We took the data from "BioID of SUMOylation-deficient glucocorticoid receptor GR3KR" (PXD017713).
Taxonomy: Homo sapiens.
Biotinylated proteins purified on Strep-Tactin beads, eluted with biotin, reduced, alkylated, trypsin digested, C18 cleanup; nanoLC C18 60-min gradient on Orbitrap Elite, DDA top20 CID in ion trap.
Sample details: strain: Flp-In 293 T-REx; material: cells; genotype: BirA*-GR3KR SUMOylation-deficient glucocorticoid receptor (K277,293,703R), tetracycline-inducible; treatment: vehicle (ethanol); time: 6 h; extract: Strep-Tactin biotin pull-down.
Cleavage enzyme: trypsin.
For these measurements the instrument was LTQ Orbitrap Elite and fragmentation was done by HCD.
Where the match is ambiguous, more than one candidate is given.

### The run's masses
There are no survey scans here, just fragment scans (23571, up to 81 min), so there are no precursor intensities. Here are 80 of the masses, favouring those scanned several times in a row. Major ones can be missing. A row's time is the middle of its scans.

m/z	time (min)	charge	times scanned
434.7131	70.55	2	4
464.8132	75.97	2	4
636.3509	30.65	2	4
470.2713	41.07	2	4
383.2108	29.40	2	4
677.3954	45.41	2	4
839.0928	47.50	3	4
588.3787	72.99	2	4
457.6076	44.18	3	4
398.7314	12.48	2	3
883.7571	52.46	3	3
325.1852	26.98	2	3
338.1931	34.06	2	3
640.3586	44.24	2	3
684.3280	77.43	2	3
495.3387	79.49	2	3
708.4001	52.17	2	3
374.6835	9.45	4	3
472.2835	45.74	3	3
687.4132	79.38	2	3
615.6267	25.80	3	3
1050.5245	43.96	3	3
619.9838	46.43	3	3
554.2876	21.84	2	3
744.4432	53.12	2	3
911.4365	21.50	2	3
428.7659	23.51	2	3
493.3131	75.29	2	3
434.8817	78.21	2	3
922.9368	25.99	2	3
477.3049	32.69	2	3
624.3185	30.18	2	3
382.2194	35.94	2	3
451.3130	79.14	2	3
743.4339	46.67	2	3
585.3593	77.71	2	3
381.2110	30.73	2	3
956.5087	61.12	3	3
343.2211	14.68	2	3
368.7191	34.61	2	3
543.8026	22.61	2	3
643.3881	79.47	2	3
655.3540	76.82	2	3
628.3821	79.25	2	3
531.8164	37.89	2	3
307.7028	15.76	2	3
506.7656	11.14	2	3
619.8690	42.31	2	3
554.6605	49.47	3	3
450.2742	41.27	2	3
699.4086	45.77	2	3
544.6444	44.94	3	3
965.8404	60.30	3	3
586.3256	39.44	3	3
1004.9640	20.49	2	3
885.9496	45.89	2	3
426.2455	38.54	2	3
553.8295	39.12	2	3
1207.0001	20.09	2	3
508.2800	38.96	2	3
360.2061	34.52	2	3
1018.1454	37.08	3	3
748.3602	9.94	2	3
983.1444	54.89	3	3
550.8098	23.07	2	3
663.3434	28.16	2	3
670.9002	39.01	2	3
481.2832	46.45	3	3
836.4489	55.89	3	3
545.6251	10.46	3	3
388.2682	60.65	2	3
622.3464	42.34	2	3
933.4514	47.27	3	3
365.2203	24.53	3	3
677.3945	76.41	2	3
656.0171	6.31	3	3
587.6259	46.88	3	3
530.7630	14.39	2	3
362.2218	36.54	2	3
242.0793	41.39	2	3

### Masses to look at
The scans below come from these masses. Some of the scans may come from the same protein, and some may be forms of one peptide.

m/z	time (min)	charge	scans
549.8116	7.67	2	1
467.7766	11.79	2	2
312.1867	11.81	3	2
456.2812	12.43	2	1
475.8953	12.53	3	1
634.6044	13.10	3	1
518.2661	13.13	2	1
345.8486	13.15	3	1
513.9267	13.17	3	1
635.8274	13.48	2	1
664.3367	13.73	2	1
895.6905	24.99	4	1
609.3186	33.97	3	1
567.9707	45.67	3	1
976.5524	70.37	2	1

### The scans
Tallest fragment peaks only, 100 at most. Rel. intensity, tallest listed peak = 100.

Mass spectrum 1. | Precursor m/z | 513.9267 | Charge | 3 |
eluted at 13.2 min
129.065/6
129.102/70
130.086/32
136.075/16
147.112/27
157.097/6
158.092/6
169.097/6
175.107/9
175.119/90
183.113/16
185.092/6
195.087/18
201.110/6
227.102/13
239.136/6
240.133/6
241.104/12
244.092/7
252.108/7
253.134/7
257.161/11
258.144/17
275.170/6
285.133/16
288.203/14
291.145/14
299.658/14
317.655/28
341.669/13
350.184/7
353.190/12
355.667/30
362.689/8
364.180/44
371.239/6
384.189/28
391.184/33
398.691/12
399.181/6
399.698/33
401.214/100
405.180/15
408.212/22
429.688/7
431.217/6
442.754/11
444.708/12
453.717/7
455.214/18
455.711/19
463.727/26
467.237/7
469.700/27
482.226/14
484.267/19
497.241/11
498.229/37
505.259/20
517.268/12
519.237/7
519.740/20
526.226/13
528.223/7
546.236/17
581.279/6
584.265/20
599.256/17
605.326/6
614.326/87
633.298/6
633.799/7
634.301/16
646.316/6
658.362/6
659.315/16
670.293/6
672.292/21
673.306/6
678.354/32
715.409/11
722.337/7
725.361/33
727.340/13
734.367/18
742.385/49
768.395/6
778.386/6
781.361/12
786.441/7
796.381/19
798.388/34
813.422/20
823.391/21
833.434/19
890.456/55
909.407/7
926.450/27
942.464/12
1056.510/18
Rank 1: KKNC(cam)TYNQVQTR, probability 90%
From: Transcription elongation factor A protein 3 (TCEA3, O75764)
Fragment ions: 175.119 y1, 505.259 y8++, 129.102 b2++, 371.239 b3, 909.407 b7, 455.214 b7++, 519.237 b8++, 158.092 y1-NH3, 614.326 y5-NH3, 890.456 y7-H2O, 633.298 y10-H2O++, 136.075 imm Y, 633.799 y10-H2O++ isotope

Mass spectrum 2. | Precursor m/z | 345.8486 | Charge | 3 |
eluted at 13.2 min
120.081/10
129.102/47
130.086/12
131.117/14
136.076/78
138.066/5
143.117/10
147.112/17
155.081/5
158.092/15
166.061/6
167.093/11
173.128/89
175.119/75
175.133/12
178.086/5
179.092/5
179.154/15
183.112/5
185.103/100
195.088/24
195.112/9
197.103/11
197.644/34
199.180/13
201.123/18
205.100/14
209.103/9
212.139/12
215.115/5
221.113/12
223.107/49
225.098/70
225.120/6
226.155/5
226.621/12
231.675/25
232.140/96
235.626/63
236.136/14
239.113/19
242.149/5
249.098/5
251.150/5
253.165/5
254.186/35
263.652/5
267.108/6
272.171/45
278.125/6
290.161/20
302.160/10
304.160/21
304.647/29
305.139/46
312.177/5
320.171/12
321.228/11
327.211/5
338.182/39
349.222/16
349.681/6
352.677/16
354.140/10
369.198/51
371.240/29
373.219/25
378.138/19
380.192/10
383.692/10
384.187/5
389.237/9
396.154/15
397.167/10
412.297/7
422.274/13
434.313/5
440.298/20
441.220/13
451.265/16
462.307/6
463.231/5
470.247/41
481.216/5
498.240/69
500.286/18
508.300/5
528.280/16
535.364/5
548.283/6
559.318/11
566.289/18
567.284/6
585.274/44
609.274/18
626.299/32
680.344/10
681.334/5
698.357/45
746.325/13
Rank 1: HSILDTHGR, probability 99%
From: Arpin (ARPIN, Q7Z6K5)
Fragment ions: 175.119 y1, 232.140 y2, 369.198 y3, 185.103 y3++, 470.247 y4, 235.626 y4++, 585.274 y5, 698.357 y6, 349.681 y6++, 225.098 b2, 338.182 b3, 451.265 b4, 566.289 b5, 158.092 y1-NH3, 215.115 y2-NH3, 226.621 y4-H2O++, 680.344 y6-H2O, 681.334 y6-NH3, 320.171 b3-H2O, 548.283 b5-H2O, 197.103 a2, 354.140 internal DTH

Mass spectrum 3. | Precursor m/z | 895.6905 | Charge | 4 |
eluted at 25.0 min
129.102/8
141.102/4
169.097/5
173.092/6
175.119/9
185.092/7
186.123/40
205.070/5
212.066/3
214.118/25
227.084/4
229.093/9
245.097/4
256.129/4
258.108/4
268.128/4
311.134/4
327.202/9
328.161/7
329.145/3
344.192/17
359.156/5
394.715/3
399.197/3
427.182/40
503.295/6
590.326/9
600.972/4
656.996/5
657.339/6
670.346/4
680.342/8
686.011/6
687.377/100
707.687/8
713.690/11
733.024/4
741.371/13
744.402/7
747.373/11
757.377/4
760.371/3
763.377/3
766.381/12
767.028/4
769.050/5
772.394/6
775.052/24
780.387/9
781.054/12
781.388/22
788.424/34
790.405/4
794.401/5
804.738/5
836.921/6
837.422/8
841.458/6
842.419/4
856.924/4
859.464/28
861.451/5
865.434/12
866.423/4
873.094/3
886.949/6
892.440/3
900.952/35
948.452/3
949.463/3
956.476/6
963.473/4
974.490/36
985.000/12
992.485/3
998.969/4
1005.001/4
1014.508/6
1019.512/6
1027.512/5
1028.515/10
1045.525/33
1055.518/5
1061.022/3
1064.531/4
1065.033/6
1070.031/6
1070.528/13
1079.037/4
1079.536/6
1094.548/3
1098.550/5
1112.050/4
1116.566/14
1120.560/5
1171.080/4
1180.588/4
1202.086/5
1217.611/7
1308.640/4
Rank 1: NVLSDSRPAMAPGSSH(cam)LGAPASTTTAADATPSGSLAR, probability 25% / anything else, probability 75%
From: Coronin-1B (CORO1B, Q9BR76), if the peptide is right
Fragment ions: 175.119 y1, 503.295 y5, 590.326 y6, 687.377 y7, 344.192 y7++, 788.424 y8, 394.715 y8++, 859.464 y9, 974.490 y10, 1045.525 y11, 1116.566 y12, 1217.611 y13, 1055.518 y22++, 733.024 y23+++, 1171.080 y25++, 781.054 y25+++, 842.419 y35++++, 214.118 b2, 327.202 b3, 772.394 b7, 670.346 y7-NH3, 841.458 y9-H2O, 956.476 y10-H2O, 1027.512 y11-H2O, 1098.550 y12-H2O, 780.387 y17-H2O++, 186.123 a2, 744.402 a7, 141.102 internal PA-CO, 169.097 internal PA, 173.092 internal TA, 185.092 internal PS, 256.129 internal PAS, 258.108 internal AAD, 329.145 internal PGSS, 359.156 internal TAAD, 781.388 y25+++ isotope

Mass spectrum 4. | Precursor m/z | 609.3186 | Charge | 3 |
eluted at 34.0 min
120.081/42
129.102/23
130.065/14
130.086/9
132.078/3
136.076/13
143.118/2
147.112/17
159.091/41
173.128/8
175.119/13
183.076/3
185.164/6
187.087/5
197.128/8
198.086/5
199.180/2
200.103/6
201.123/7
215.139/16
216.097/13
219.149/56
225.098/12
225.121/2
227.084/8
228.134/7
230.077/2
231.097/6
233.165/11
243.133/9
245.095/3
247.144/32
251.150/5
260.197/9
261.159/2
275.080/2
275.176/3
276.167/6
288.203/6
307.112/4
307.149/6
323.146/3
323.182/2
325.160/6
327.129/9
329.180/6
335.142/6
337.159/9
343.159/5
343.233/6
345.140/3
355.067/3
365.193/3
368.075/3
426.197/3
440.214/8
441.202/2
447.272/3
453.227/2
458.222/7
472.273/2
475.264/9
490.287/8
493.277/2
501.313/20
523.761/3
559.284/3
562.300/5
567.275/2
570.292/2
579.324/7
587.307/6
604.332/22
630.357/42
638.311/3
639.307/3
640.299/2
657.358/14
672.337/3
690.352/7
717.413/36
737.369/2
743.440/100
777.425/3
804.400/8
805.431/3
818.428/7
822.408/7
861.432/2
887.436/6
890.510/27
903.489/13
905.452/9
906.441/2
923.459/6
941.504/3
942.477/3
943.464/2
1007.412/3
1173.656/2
Rank 1: ELLHSQNTWLNTELK, probability 99%
From: Nucleoprotein TPR (TPR, P12270)
Fragment ions: 147.112 y1, 260.197 y2, 490.287 y4, 604.332 y5, 717.413 y6, 903.489 y7, 243.133 b2, 493.277 b4, 247.144 b4++, 822.408 b7, 923.459 b8, 129.102 y1-H2O, 130.086 y1-NH3, 472.273 y4-H2O, 587.307 y5-NH3, 225.121 b2-H2O, 475.264 b4-H2O, 562.300 b5-H2O, 690.352 b6-H2O, 804.400 b7-H2O, 905.452 b8-H2O, 906.441 b8-NH3, 453.227 b8-H2O++, 215.139 a2, 327.129 internal NTE-H2O, 329.180 internal LNT, 345.140 internal NTE, 458.222 internal LNTE, 159.091 imm W

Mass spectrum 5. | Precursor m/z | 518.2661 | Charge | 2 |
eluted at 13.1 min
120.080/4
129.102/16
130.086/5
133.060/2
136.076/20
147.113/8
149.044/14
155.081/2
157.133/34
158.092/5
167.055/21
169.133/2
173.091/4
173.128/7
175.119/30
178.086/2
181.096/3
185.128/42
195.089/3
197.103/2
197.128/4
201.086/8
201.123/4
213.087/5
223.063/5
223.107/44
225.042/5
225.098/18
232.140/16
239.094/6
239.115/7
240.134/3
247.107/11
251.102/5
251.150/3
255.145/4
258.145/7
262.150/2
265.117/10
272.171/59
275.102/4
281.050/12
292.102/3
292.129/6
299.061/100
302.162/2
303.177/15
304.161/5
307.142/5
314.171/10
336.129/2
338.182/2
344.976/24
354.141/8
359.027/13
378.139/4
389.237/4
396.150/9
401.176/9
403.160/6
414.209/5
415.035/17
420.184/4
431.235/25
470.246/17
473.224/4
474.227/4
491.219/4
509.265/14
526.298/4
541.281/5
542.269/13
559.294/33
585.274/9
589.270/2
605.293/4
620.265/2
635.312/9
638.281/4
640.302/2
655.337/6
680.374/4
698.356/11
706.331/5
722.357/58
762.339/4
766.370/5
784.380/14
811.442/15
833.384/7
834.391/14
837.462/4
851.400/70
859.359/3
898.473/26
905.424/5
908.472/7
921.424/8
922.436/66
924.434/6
Same neutral mass as scan 2, at another charge and at about the same time. The peaks in common include scan 2's b2, b3, y1, y2, y4, y5 and y6.
Rank 1: HSILDTHGR, probability 90%
From: Arpin (ARPIN, Q7Z6K5)
Fragment ions: 175.119 y1, 232.140 y2, 470.246 y4, 585.274 y5, 698.356 y6, 811.442 y7, 898.473 y8, 225.098 b2, 338.182 b3, 158.092 y1-NH3, 197.103 a2, 509.265 p-H2O++

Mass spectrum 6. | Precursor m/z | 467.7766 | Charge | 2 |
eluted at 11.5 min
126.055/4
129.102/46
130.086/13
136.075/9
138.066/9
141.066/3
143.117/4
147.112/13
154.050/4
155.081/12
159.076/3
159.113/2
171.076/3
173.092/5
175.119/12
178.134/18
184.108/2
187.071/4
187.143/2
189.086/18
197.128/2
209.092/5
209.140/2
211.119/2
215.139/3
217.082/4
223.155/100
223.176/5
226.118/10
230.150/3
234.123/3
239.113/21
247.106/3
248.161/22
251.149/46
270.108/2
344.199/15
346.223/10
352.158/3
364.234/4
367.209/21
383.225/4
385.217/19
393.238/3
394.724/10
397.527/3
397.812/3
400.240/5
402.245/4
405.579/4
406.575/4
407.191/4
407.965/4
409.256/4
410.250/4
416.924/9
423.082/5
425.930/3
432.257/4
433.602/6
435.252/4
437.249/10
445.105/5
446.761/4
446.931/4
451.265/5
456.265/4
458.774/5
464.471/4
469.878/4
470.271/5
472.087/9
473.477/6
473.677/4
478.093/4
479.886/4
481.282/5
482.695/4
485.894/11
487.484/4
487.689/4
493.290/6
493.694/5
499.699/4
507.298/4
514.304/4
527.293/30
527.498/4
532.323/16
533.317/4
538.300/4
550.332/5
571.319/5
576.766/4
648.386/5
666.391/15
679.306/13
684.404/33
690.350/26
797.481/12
Rank 1: HILSVHTK, probability 50% / HIISVHTK, probability 50%
Mass alone cannot separate the I and L versions.
From: Zinc finger Y-chromosomal protein (ZFY, P08048) (or a close relative)
Fragment ions (best match): 147.112 y1, 248.161 y2, 385.217 y3, 571.319 y5, 684.404 y6, 797.481 y7, 251.149 b2, 364.234 b3, 451.265 b4, 550.332 b5, 344.199 b6++, 394.724 b7++, 129.102 y1-H2O, 130.086 y1-NH3, 230.150 y2-H2O, 367.209 y3-H2O, 666.391 y6-H2O, 346.223 b3-H2O, 532.323 b5-H2O, 223.155 a2, 458.774 p-H2O++, 211.119 internal HT-CO, 239.113 internal HT, 437.249 internal LSVH

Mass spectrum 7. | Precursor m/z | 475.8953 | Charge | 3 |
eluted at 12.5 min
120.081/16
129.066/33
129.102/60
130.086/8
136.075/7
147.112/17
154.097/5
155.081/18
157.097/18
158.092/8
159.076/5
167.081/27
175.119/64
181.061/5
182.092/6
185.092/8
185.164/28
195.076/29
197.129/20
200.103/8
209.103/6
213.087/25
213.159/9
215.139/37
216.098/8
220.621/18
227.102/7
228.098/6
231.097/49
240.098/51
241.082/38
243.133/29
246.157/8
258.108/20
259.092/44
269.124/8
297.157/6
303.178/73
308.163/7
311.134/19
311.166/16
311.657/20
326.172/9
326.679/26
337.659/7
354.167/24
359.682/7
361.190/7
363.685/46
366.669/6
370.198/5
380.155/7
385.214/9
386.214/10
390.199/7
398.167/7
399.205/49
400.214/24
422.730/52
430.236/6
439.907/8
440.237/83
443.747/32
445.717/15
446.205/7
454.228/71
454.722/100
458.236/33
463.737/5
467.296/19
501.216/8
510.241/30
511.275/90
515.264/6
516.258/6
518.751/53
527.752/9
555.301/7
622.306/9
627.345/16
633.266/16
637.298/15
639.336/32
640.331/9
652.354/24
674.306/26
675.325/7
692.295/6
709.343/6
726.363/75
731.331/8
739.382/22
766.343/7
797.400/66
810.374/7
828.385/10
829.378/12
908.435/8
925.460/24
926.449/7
Rank 1: EELEQASQAHGAR, probability 99%
From: Nuclear mitotic apparatus protein 1 (NUMA1, Q14980)
Fragment ions: 175.119 y1, 246.157 y2, 303.178 y3, 440.237 y4, 220.621 y4++, 511.275 y5, 639.336 y6, 726.363 y7, 363.685 y7++, 797.400 y8, 399.205 y8++, 925.460 y9, 527.752 y10++, 259.092 b2, 501.216 b4, 158.092 y1-NH3, 622.306 y6-NH3, 311.657 y6-NH3++, 709.343 y7-NH3, 390.199 y8-H2O++, 908.435 y9-NH3, 454.228 y9-H2O++, 454.722 y9-NH3++, 518.751 y10-H2O++, 241.082 b2-H2O, 354.167 b3-H2O, 231.097 a2, 129.066 internal GA, 159.076 internal AS, 200.103 internal QA, 209.103 internal AH, 215.139 internal EL-CO, 216.098 internal SQ, 240.098 internal EQ-H2O, 243.133 internal EL, 258.108 internal EQ

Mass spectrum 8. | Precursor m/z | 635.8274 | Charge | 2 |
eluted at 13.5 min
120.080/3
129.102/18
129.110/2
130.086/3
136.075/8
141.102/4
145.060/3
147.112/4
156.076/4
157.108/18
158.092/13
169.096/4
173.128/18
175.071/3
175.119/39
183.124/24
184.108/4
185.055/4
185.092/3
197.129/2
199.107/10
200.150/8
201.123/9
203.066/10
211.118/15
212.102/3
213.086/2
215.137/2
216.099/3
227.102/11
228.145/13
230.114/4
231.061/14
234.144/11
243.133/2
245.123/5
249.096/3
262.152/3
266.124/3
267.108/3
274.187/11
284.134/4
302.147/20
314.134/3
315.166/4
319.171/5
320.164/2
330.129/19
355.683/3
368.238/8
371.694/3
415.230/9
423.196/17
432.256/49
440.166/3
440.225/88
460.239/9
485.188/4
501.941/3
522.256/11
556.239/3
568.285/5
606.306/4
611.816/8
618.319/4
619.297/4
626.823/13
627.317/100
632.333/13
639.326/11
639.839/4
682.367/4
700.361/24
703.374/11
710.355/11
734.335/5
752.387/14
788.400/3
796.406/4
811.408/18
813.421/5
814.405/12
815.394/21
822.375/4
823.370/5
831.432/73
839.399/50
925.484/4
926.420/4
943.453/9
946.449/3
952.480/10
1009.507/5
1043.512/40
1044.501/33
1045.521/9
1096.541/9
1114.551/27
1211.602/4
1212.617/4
Rank 1: RAPDQAAEIGSR, probability 99%
From: Mitochondrial import inner membrane translocase subunit TIM50 (TIMM50, Q3ZCQ8)
Fragment ions: 175.119 y1, 262.152 y2, 319.171 y3, 432.256 y4, 632.333 y6, 703.374 y7, 831.432 y8, 946.449 y9, 1043.512 y10, 522.256 y10++, 1114.551 y11, 228.145 b2, 440.225 b4, 568.285 b5, 639.326 b6, 320.164 b6++, 710.355 b7, 355.683 b7++, 839.399 b8, 952.480 b9, 1009.507 b10, 1096.541 b11, 157.108 y1-H2O, 158.092 y1-NH3, 245.123 y2-NH3, 302.147 y3-NH3, 415.230 y4-NH3, 813.421 y8-H2O, 814.405 y8-NH3, 211.118 b2-NH3, 423.196 b4-NH3, 822.375 b8-NH3, 200.150 a2, 682.367 a7, 811.408 a8, 626.823 p-H2O++, 627.317 p-NH3++, 141.102 internal AP-CO, 145.060 internal GS, 169.096 internal AP, 185.092 internal PD-CO, 213.086 internal PD, 215.137 internal EI-CO, 243.133 internal EI

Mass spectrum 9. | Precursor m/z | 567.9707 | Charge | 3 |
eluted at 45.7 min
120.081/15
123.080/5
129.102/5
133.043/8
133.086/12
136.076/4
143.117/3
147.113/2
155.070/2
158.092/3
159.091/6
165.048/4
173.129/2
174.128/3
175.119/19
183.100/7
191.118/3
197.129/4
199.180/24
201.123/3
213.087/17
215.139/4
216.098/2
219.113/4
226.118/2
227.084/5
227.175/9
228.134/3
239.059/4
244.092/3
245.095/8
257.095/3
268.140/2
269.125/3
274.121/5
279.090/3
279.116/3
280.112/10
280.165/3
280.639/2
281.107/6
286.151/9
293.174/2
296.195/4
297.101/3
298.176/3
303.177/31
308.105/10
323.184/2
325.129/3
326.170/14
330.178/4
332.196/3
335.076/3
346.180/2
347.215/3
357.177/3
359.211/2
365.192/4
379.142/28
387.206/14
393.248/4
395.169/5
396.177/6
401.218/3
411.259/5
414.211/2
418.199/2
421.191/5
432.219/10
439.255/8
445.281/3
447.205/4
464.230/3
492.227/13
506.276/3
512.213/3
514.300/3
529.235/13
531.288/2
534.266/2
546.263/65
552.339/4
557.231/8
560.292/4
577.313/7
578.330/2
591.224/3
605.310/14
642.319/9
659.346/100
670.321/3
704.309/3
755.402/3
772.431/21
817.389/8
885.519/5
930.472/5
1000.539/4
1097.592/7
Rank 1: EAM(ox)EARLLLQLQDR, probability 90% / EAM(ox)EARLLLQLDQR, probability 5%
The peaks leave doubt about the order of one residue pair.
From: Differentially expressed in FDCP 8 homolog (DEF8, Q6ZN54)
Fragment ions (best match): 175.119 y1, 418.199 y3, 531.288 y4, 659.346 y5, 330.178 y5++, 772.431 y6, 885.519 y7, 704.309 b6, 817.389 b7, 930.472 b8, 158.092 y1-NH3, 642.319 y5-NH3, 755.402 y6-NH3, 357.177 internal LQD

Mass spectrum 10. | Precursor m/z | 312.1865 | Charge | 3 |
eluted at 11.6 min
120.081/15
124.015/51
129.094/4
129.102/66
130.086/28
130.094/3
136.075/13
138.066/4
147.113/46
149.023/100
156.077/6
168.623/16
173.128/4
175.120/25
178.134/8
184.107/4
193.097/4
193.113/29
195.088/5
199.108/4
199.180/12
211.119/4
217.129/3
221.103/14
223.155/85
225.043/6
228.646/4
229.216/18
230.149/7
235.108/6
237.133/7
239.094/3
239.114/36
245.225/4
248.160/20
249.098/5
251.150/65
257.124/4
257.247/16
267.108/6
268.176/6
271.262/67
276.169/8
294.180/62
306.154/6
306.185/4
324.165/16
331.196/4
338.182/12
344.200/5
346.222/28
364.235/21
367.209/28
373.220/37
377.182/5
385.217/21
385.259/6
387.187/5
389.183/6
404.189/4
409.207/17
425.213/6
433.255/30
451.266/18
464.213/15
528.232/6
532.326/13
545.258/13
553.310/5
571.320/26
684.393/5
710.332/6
Rank 1: HILSVHTK, probability 50% / HIISVHTK, probability 50%
Mass alone cannot separate the I and L versions.
From: Zinc finger Y-chromosomal protein (ZFY, P08048) (or a close relative)
Fragment ions (best match): 147.113 y1, 248.160 y2, 385.217 y3, 193.113 y3++, 571.320 y5, 251.150 b2, 364.235 b3, 451.266 b4, 344.200 b6++, 129.102 y1-H2O, 130.086 y1-NH3, 230.149 y2-H2O, 367.209 y3-H2O, 184.107 y3-H2O++, 553.310 y5-H2O, 346.222 b3-H2O, 433.255 b4-H2O, 217.129 b4-H2O++, 532.326 b5-H2O, 223.155 a2, 306.185 p-H2O+++, 306.154 internal SVH-H2O, 324.165 internal SVH, 338.182 internal VHT, 425.213 internal SVHT

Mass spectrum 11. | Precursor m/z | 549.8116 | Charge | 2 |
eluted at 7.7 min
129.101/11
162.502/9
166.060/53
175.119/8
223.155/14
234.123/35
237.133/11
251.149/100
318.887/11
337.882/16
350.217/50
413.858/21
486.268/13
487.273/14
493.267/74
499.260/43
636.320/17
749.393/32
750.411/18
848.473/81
Rank 1: IHVLHHGTGK, probability 99%
From: Ubiquitin carboxyl-terminal hydrolase 39 (USP39, Q53GS9)
Fragment ions: 499.260 y5, 636.320 y6, 848.473 y8, 493.267 y9++, 251.149 b2, 350.217 b3, 129.101 y1-H2O, 223.155 a2, 237.133 internal HV, 487.273 internal HVLH

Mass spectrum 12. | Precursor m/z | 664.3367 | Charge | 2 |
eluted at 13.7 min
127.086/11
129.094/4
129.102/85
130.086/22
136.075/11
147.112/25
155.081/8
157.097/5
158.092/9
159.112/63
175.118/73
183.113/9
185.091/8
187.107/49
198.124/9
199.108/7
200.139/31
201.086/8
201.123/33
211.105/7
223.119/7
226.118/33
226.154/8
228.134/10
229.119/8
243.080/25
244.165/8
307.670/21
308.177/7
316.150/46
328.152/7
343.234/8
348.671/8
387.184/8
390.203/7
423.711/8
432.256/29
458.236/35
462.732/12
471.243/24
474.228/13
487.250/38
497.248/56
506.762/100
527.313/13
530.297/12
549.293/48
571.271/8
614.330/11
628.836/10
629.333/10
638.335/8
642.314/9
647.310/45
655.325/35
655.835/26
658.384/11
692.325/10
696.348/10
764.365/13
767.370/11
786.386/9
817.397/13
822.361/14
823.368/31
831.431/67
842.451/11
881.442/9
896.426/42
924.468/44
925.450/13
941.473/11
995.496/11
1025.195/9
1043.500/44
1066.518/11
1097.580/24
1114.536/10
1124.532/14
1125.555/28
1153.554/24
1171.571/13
Rank 1: (cam)-RAPDQAAEIGSR, probability 40% / SVEAPTERPGER, probability 10% / anything else, probability 50%
The evidence is split between these peptides.
From: Mitochondrial import inner membrane translocase subunit TIM50 (TIMM50, Q3ZCQ8), if the peptide is right
Fragment ions (best match): 175.118 y1, 432.256 y4, 831.431 y8, 1043.500 y10, 1114.536 y11, 497.248 b4, 696.348 b6, 348.671 b6++, 767.370 b7, 896.426 b8, 1066.518 b10, 1153.554 b11, 158.092 y1-NH3, 614.330 y6-H2O, 307.670 y6-H2O++, 1125.555 a11, 655.325 p-H2O++, 655.835 p-NH3++, 387.184 internal EIGS

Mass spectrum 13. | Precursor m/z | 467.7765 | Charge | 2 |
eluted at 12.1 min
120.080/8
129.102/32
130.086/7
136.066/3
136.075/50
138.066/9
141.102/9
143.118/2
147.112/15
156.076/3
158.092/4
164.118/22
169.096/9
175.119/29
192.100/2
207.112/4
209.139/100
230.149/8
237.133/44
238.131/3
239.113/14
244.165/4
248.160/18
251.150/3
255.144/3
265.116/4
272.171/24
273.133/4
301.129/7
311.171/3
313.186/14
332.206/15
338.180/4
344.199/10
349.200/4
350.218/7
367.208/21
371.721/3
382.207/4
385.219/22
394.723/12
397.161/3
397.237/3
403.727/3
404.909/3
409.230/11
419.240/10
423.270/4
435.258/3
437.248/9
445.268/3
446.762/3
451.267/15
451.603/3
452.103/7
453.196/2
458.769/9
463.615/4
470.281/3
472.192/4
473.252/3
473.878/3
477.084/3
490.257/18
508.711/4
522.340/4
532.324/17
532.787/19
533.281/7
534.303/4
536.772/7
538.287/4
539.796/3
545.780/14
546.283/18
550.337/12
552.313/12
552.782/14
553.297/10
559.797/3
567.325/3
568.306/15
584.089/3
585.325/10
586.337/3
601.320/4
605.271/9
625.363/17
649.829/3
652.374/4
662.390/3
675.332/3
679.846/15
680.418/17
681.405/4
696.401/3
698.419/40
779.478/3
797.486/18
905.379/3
Rank 1: HVISIHTK, probability 99%
From: Zinc finger Y-chromosomal protein (ZFY, P08048) (or a close relative)
Fragment ions: 147.112 y1, 248.160 y2, 385.219 y3, 698.419 y6, 797.486 y7, 237.133 b2, 350.218 b3, 437.248 b4, 550.337 b5, 344.199 b6++, 394.723 b7++, 129.102 y1-H2O, 130.086 y1-NH3, 230.149 y2-H2O, 367.208 y3-H2O, 567.325 y5-H2O, 568.306 y5-NH3, 779.478 y7-H2O, 332.206 b3-H2O, 419.240 b4-H2O, 532.324 b5-H2O, 209.139 a2, 522.340 a5, 458.769 p-H2O++, 239.113 internal HT, 251.150 internal IH, 338.180 internal SIH, 451.267 internal ISIH
Apparently also in the isolation window: HYNGEAYEDDEHHPR, 4+, precursor 467.95. Ions: 175.119 y1, 272.171 y2, 301.129 b2, 409.230 y3, 472.192 b4, 675.332 y5, 905.379 y7

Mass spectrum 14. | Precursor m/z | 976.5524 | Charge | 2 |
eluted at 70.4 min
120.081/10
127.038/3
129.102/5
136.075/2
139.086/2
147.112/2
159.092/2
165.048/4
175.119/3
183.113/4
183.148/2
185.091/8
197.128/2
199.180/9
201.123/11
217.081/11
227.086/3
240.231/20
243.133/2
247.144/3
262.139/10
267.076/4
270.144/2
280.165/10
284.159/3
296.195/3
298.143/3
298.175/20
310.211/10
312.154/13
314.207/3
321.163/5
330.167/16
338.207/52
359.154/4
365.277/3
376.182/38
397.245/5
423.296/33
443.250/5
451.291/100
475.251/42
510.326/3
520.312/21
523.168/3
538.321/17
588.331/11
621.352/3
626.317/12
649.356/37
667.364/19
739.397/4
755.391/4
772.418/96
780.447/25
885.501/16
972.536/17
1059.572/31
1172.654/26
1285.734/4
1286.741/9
Rank 1: (pyro)-QIIISEIISSLPSIVNDK, probability 99%
From: Pumilio homolog 3 (PUM3, Q15397)
Fragment ions: 147.112 y1, 262.139 y2, 376.182 y3, 475.251 y4, 588.331 y5, 772.418 y7, 885.501 y8, 972.536 y9, 1059.572 y10, 1172.654 y11, 1285.734 y12, 338.207 b3, 451.291 b4, 538.321 b5, 667.364 b6, 780.447 b7, 129.102 y1-H2O, 359.154 y3-NH3, 755.391 y7-NH3, 520.312 b5-H2O, 649.356 b6-H2O, 197.128 a2, 310.211 a3, 423.296 a4, 510.326 a5, 183.113 internal IS-H2O, 185.091 internal PS, 201.123 internal IS, 217.081 internal SE, 243.133 internal EI, 280.165 internal SLP-H2O, 296.195 internal IIS-H2O, 298.175 internal SLP, 312.154 internal ISE-H2O, 314.207 internal IIS, 330.167 internal ISE, 397.245 internal PSIV, 443.250 internal IISE, 626.317 internal PSIVND

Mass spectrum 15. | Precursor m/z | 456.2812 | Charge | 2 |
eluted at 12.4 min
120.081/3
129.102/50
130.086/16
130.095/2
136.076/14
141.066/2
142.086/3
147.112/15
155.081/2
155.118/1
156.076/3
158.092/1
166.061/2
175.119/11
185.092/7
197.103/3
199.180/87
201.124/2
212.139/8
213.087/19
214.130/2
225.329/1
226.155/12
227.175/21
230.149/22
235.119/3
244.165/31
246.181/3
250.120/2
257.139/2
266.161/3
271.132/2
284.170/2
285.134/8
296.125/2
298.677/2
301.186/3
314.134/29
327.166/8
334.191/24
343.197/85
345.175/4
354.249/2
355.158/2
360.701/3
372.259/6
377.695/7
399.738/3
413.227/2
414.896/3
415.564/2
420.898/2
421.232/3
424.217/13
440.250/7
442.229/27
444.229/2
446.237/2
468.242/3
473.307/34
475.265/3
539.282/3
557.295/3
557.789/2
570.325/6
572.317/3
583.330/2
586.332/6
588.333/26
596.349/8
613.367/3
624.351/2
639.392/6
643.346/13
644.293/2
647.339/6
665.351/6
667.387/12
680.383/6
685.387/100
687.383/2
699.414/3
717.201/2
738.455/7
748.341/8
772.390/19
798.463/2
Rank 1: LLPAQIEK, probability 85% / anything else, probability 15%
From: Adenylate kinase 9 (AK9, Q5TCS8)
Fragment ions: 147.112 y1, 588.333 y5, 685.387 y6, 343.197 y6++, 798.463 y7, 399.738 y7++, 227.175 b2, 129.102 y1-H2O, 130.086 y1-NH3, 570.325 y5-H2O, 334.191 y6-H2O++, 199.180 a2, 442.229 internal AQIE, 539.282 internal PAQIE

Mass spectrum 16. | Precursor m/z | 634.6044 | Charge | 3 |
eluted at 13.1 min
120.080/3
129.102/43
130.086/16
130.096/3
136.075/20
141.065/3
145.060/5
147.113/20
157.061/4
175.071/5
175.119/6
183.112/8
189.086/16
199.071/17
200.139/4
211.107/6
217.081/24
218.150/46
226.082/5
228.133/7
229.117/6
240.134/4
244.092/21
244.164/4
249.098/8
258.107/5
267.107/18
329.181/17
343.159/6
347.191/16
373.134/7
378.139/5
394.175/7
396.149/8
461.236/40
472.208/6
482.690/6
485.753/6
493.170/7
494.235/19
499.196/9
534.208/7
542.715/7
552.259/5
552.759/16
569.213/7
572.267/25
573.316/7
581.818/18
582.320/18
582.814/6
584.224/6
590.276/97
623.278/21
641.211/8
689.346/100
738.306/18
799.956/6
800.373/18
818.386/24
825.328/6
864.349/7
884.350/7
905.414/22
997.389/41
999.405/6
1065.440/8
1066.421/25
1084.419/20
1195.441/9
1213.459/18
Rank 1: VQEHEDSGDSEVENEAK, probability 99%
From: U3 small nucleolar RNA-associated protein 18 homolog (UTP18, Q9Y5J1)
Fragment ions: 147.113 y1, 218.150 y2, 347.191 y3, 461.236 y4, 590.276 y5, 689.346 y6, 818.386 y7, 905.414 y8, 228.133 b2, 494.235 b4, 623.278 b5, 738.306 b6, 825.328 b7, 997.389 b9, 499.196 b9++, 1084.419 b10, 542.715 b10++, 1213.459 b11, 129.102 y1-H2O, 130.086 y1-NH3, 572.267 y5-H2O, 800.373 y7-H2O, 211.107 b2-NH3, 864.349 b8-H2O, 1066.421 b10-H2O, 1195.441 b11-H2O, 200.139 a2, 329.181 a3, 145.060 internal SG, 189.086 internal SE-CO, 199.071 internal SE-H2O, 217.081 internal SE, 226.082 internal EN-H2O, 229.117 internal EV, 244.092 internal EN, 249.098 internal EH-H2O, 258.107 internal QE, 267.107 internal EH, 343.159 internal VEN, 373.134 internal ENE, 378.139 internal EHE-H2O, 396.149 internal EHE

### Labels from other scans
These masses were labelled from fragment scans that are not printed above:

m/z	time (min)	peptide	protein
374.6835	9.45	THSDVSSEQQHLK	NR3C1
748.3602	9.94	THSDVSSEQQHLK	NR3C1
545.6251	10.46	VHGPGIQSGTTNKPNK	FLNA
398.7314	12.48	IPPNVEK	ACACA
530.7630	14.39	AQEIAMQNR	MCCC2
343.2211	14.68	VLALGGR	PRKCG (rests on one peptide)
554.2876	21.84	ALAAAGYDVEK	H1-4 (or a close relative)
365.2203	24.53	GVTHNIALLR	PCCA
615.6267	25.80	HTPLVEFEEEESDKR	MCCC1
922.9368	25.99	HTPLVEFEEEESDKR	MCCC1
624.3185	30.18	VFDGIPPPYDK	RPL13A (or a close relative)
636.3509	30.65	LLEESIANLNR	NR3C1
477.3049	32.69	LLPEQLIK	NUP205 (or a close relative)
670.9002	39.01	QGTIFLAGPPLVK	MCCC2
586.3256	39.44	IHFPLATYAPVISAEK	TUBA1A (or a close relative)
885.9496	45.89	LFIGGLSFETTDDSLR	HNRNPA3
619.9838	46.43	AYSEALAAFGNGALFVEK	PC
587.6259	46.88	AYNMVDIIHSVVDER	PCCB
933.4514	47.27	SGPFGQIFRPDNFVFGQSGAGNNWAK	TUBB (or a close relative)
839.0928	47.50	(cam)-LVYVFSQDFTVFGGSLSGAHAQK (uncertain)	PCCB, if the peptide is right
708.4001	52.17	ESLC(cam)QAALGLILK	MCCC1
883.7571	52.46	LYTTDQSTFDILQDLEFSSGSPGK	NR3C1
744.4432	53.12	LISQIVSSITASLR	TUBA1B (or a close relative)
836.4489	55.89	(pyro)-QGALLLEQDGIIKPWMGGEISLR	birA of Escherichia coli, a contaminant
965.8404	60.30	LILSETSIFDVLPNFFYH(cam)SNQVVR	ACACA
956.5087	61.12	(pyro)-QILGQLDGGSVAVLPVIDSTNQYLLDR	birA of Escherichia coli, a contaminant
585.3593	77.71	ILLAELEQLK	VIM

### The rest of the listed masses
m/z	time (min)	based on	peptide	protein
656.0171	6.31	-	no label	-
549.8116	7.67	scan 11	IHVLHHGTGK	USP39
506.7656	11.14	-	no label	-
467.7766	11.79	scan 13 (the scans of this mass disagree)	HVISIHTK	ZFY (or a close relative)
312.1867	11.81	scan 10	HILSVHTK (I or L uncertain)	ZFY (or a close relative)
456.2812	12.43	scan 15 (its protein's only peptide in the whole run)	LLPAQIEK	AK9 (rests on one peptide)
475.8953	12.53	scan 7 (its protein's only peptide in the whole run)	EELEQASQAHGAR	NUMA1 (rests on one peptide)
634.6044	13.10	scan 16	VQEHEDSGDSEVENEAK	UTP18
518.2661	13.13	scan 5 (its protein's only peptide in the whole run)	HSILDTHGR	ARPIN (rests on one peptide)
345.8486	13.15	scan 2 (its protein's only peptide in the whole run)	HSILDTHGR	ARPIN (rests on one peptide)
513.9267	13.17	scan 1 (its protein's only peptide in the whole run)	KKNC(cam)TYNQVQTR	TCEA3 (rests on one peptide)
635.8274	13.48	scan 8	RAPDQAAEIGSR	TIMM50
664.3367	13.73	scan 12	(cam)-RAPDQAAEIGSR (only a guess)	TIMM50, if the peptide is right
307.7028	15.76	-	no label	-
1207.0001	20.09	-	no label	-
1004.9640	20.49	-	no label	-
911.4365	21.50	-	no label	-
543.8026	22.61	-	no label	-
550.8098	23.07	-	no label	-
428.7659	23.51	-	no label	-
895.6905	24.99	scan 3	NVLSDSRPAMAPGSSH(cam)LGAPASTTTAADATPSGSLAR (only a guess)	CORO1B, if the peptide is right
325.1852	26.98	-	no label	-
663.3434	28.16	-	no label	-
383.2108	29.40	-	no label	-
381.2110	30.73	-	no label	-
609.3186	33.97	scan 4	ELLHSQNTWLNTELK	TPR
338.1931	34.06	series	probably an ethoxylated polymer, one of a series 44.026 Da apart in neutral mass	-
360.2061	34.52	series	probably an ethoxylated polymer, one of a series 44.026 Da apart in neutral mass	-
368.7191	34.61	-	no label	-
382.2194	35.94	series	probably an ethoxylated polymer, one of a series 44.026 Da apart in neutral mass	-
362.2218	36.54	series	probably an ethoxylated polymer, one of a series 44.026 Da apart in neutral mass	-
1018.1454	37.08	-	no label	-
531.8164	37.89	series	probably an ethoxylated polymer, one of a series 44.026 Da apart in neutral mass	-
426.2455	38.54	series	probably an ethoxylated polymer, one of a series 44.026 Da apart in neutral mass	-
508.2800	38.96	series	probably an ethoxylated polymer, one of a series 44.026 Da apart in neutral mass	-
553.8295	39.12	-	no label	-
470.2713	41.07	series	probably an ethoxylated polymer, one of a series 44.026 Da apart in neutral mass	-
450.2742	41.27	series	probably an ethoxylated polymer, one of a series 44.026 Da apart in neutral mass	-
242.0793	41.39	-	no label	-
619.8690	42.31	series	probably an ethoxylated polymer, one of a series 44.026 Da apart in neutral mass	-
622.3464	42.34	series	probably an ethoxylated polymer, one of a series 44.026 Da apart in neutral mass	-
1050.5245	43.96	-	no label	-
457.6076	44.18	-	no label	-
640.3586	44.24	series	probably an ethoxylated polymer, one of a series 44.026 Da apart in neutral mass	-
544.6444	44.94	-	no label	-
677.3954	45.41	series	probably an ethoxylated polymer, one of a series 44.026 Da apart in neutral mass	-
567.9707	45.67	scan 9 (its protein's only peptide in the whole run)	EAM(ox)EARLLLQLQDR	DEF8 (rests on one peptide)
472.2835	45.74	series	probably an ethoxylated polymer, one of a series 44.026 Da apart in neutral mass	-
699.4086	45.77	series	probably an ethoxylated polymer, one of a series 44.026 Da apart in neutral mass	-
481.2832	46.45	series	probably an ethoxylated polymer, one of a series 44.026 Da apart in neutral mass	-
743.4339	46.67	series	probably an ethoxylated polymer, one of a series 44.026 Da apart in neutral mass	-
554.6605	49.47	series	probably an ethoxylated polymer, one of a series 44.026 Da apart in neutral mass	-
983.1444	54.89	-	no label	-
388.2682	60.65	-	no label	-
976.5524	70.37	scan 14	(pyro)-QIIISEIISSLPSIVNDK	PUM3
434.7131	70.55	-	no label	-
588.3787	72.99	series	probably an ethoxylated polymer, one of a series 44.026 Da apart in neutral mass	-
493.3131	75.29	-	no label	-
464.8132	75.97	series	probably an ethoxylated polymer, one of a series 44.026 Da apart in neutral mass	-
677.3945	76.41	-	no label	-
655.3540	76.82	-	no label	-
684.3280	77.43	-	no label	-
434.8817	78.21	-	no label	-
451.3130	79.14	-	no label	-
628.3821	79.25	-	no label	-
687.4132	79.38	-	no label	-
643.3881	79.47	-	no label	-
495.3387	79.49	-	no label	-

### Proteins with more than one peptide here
- Scans 6, 10 and 13: 2 peptides of Zinc finger Y-chromosomal protein (ZFY, P08048). These scans cover residues 704-711 and 761-768 of its 801 residues. Each could also come from a close relative.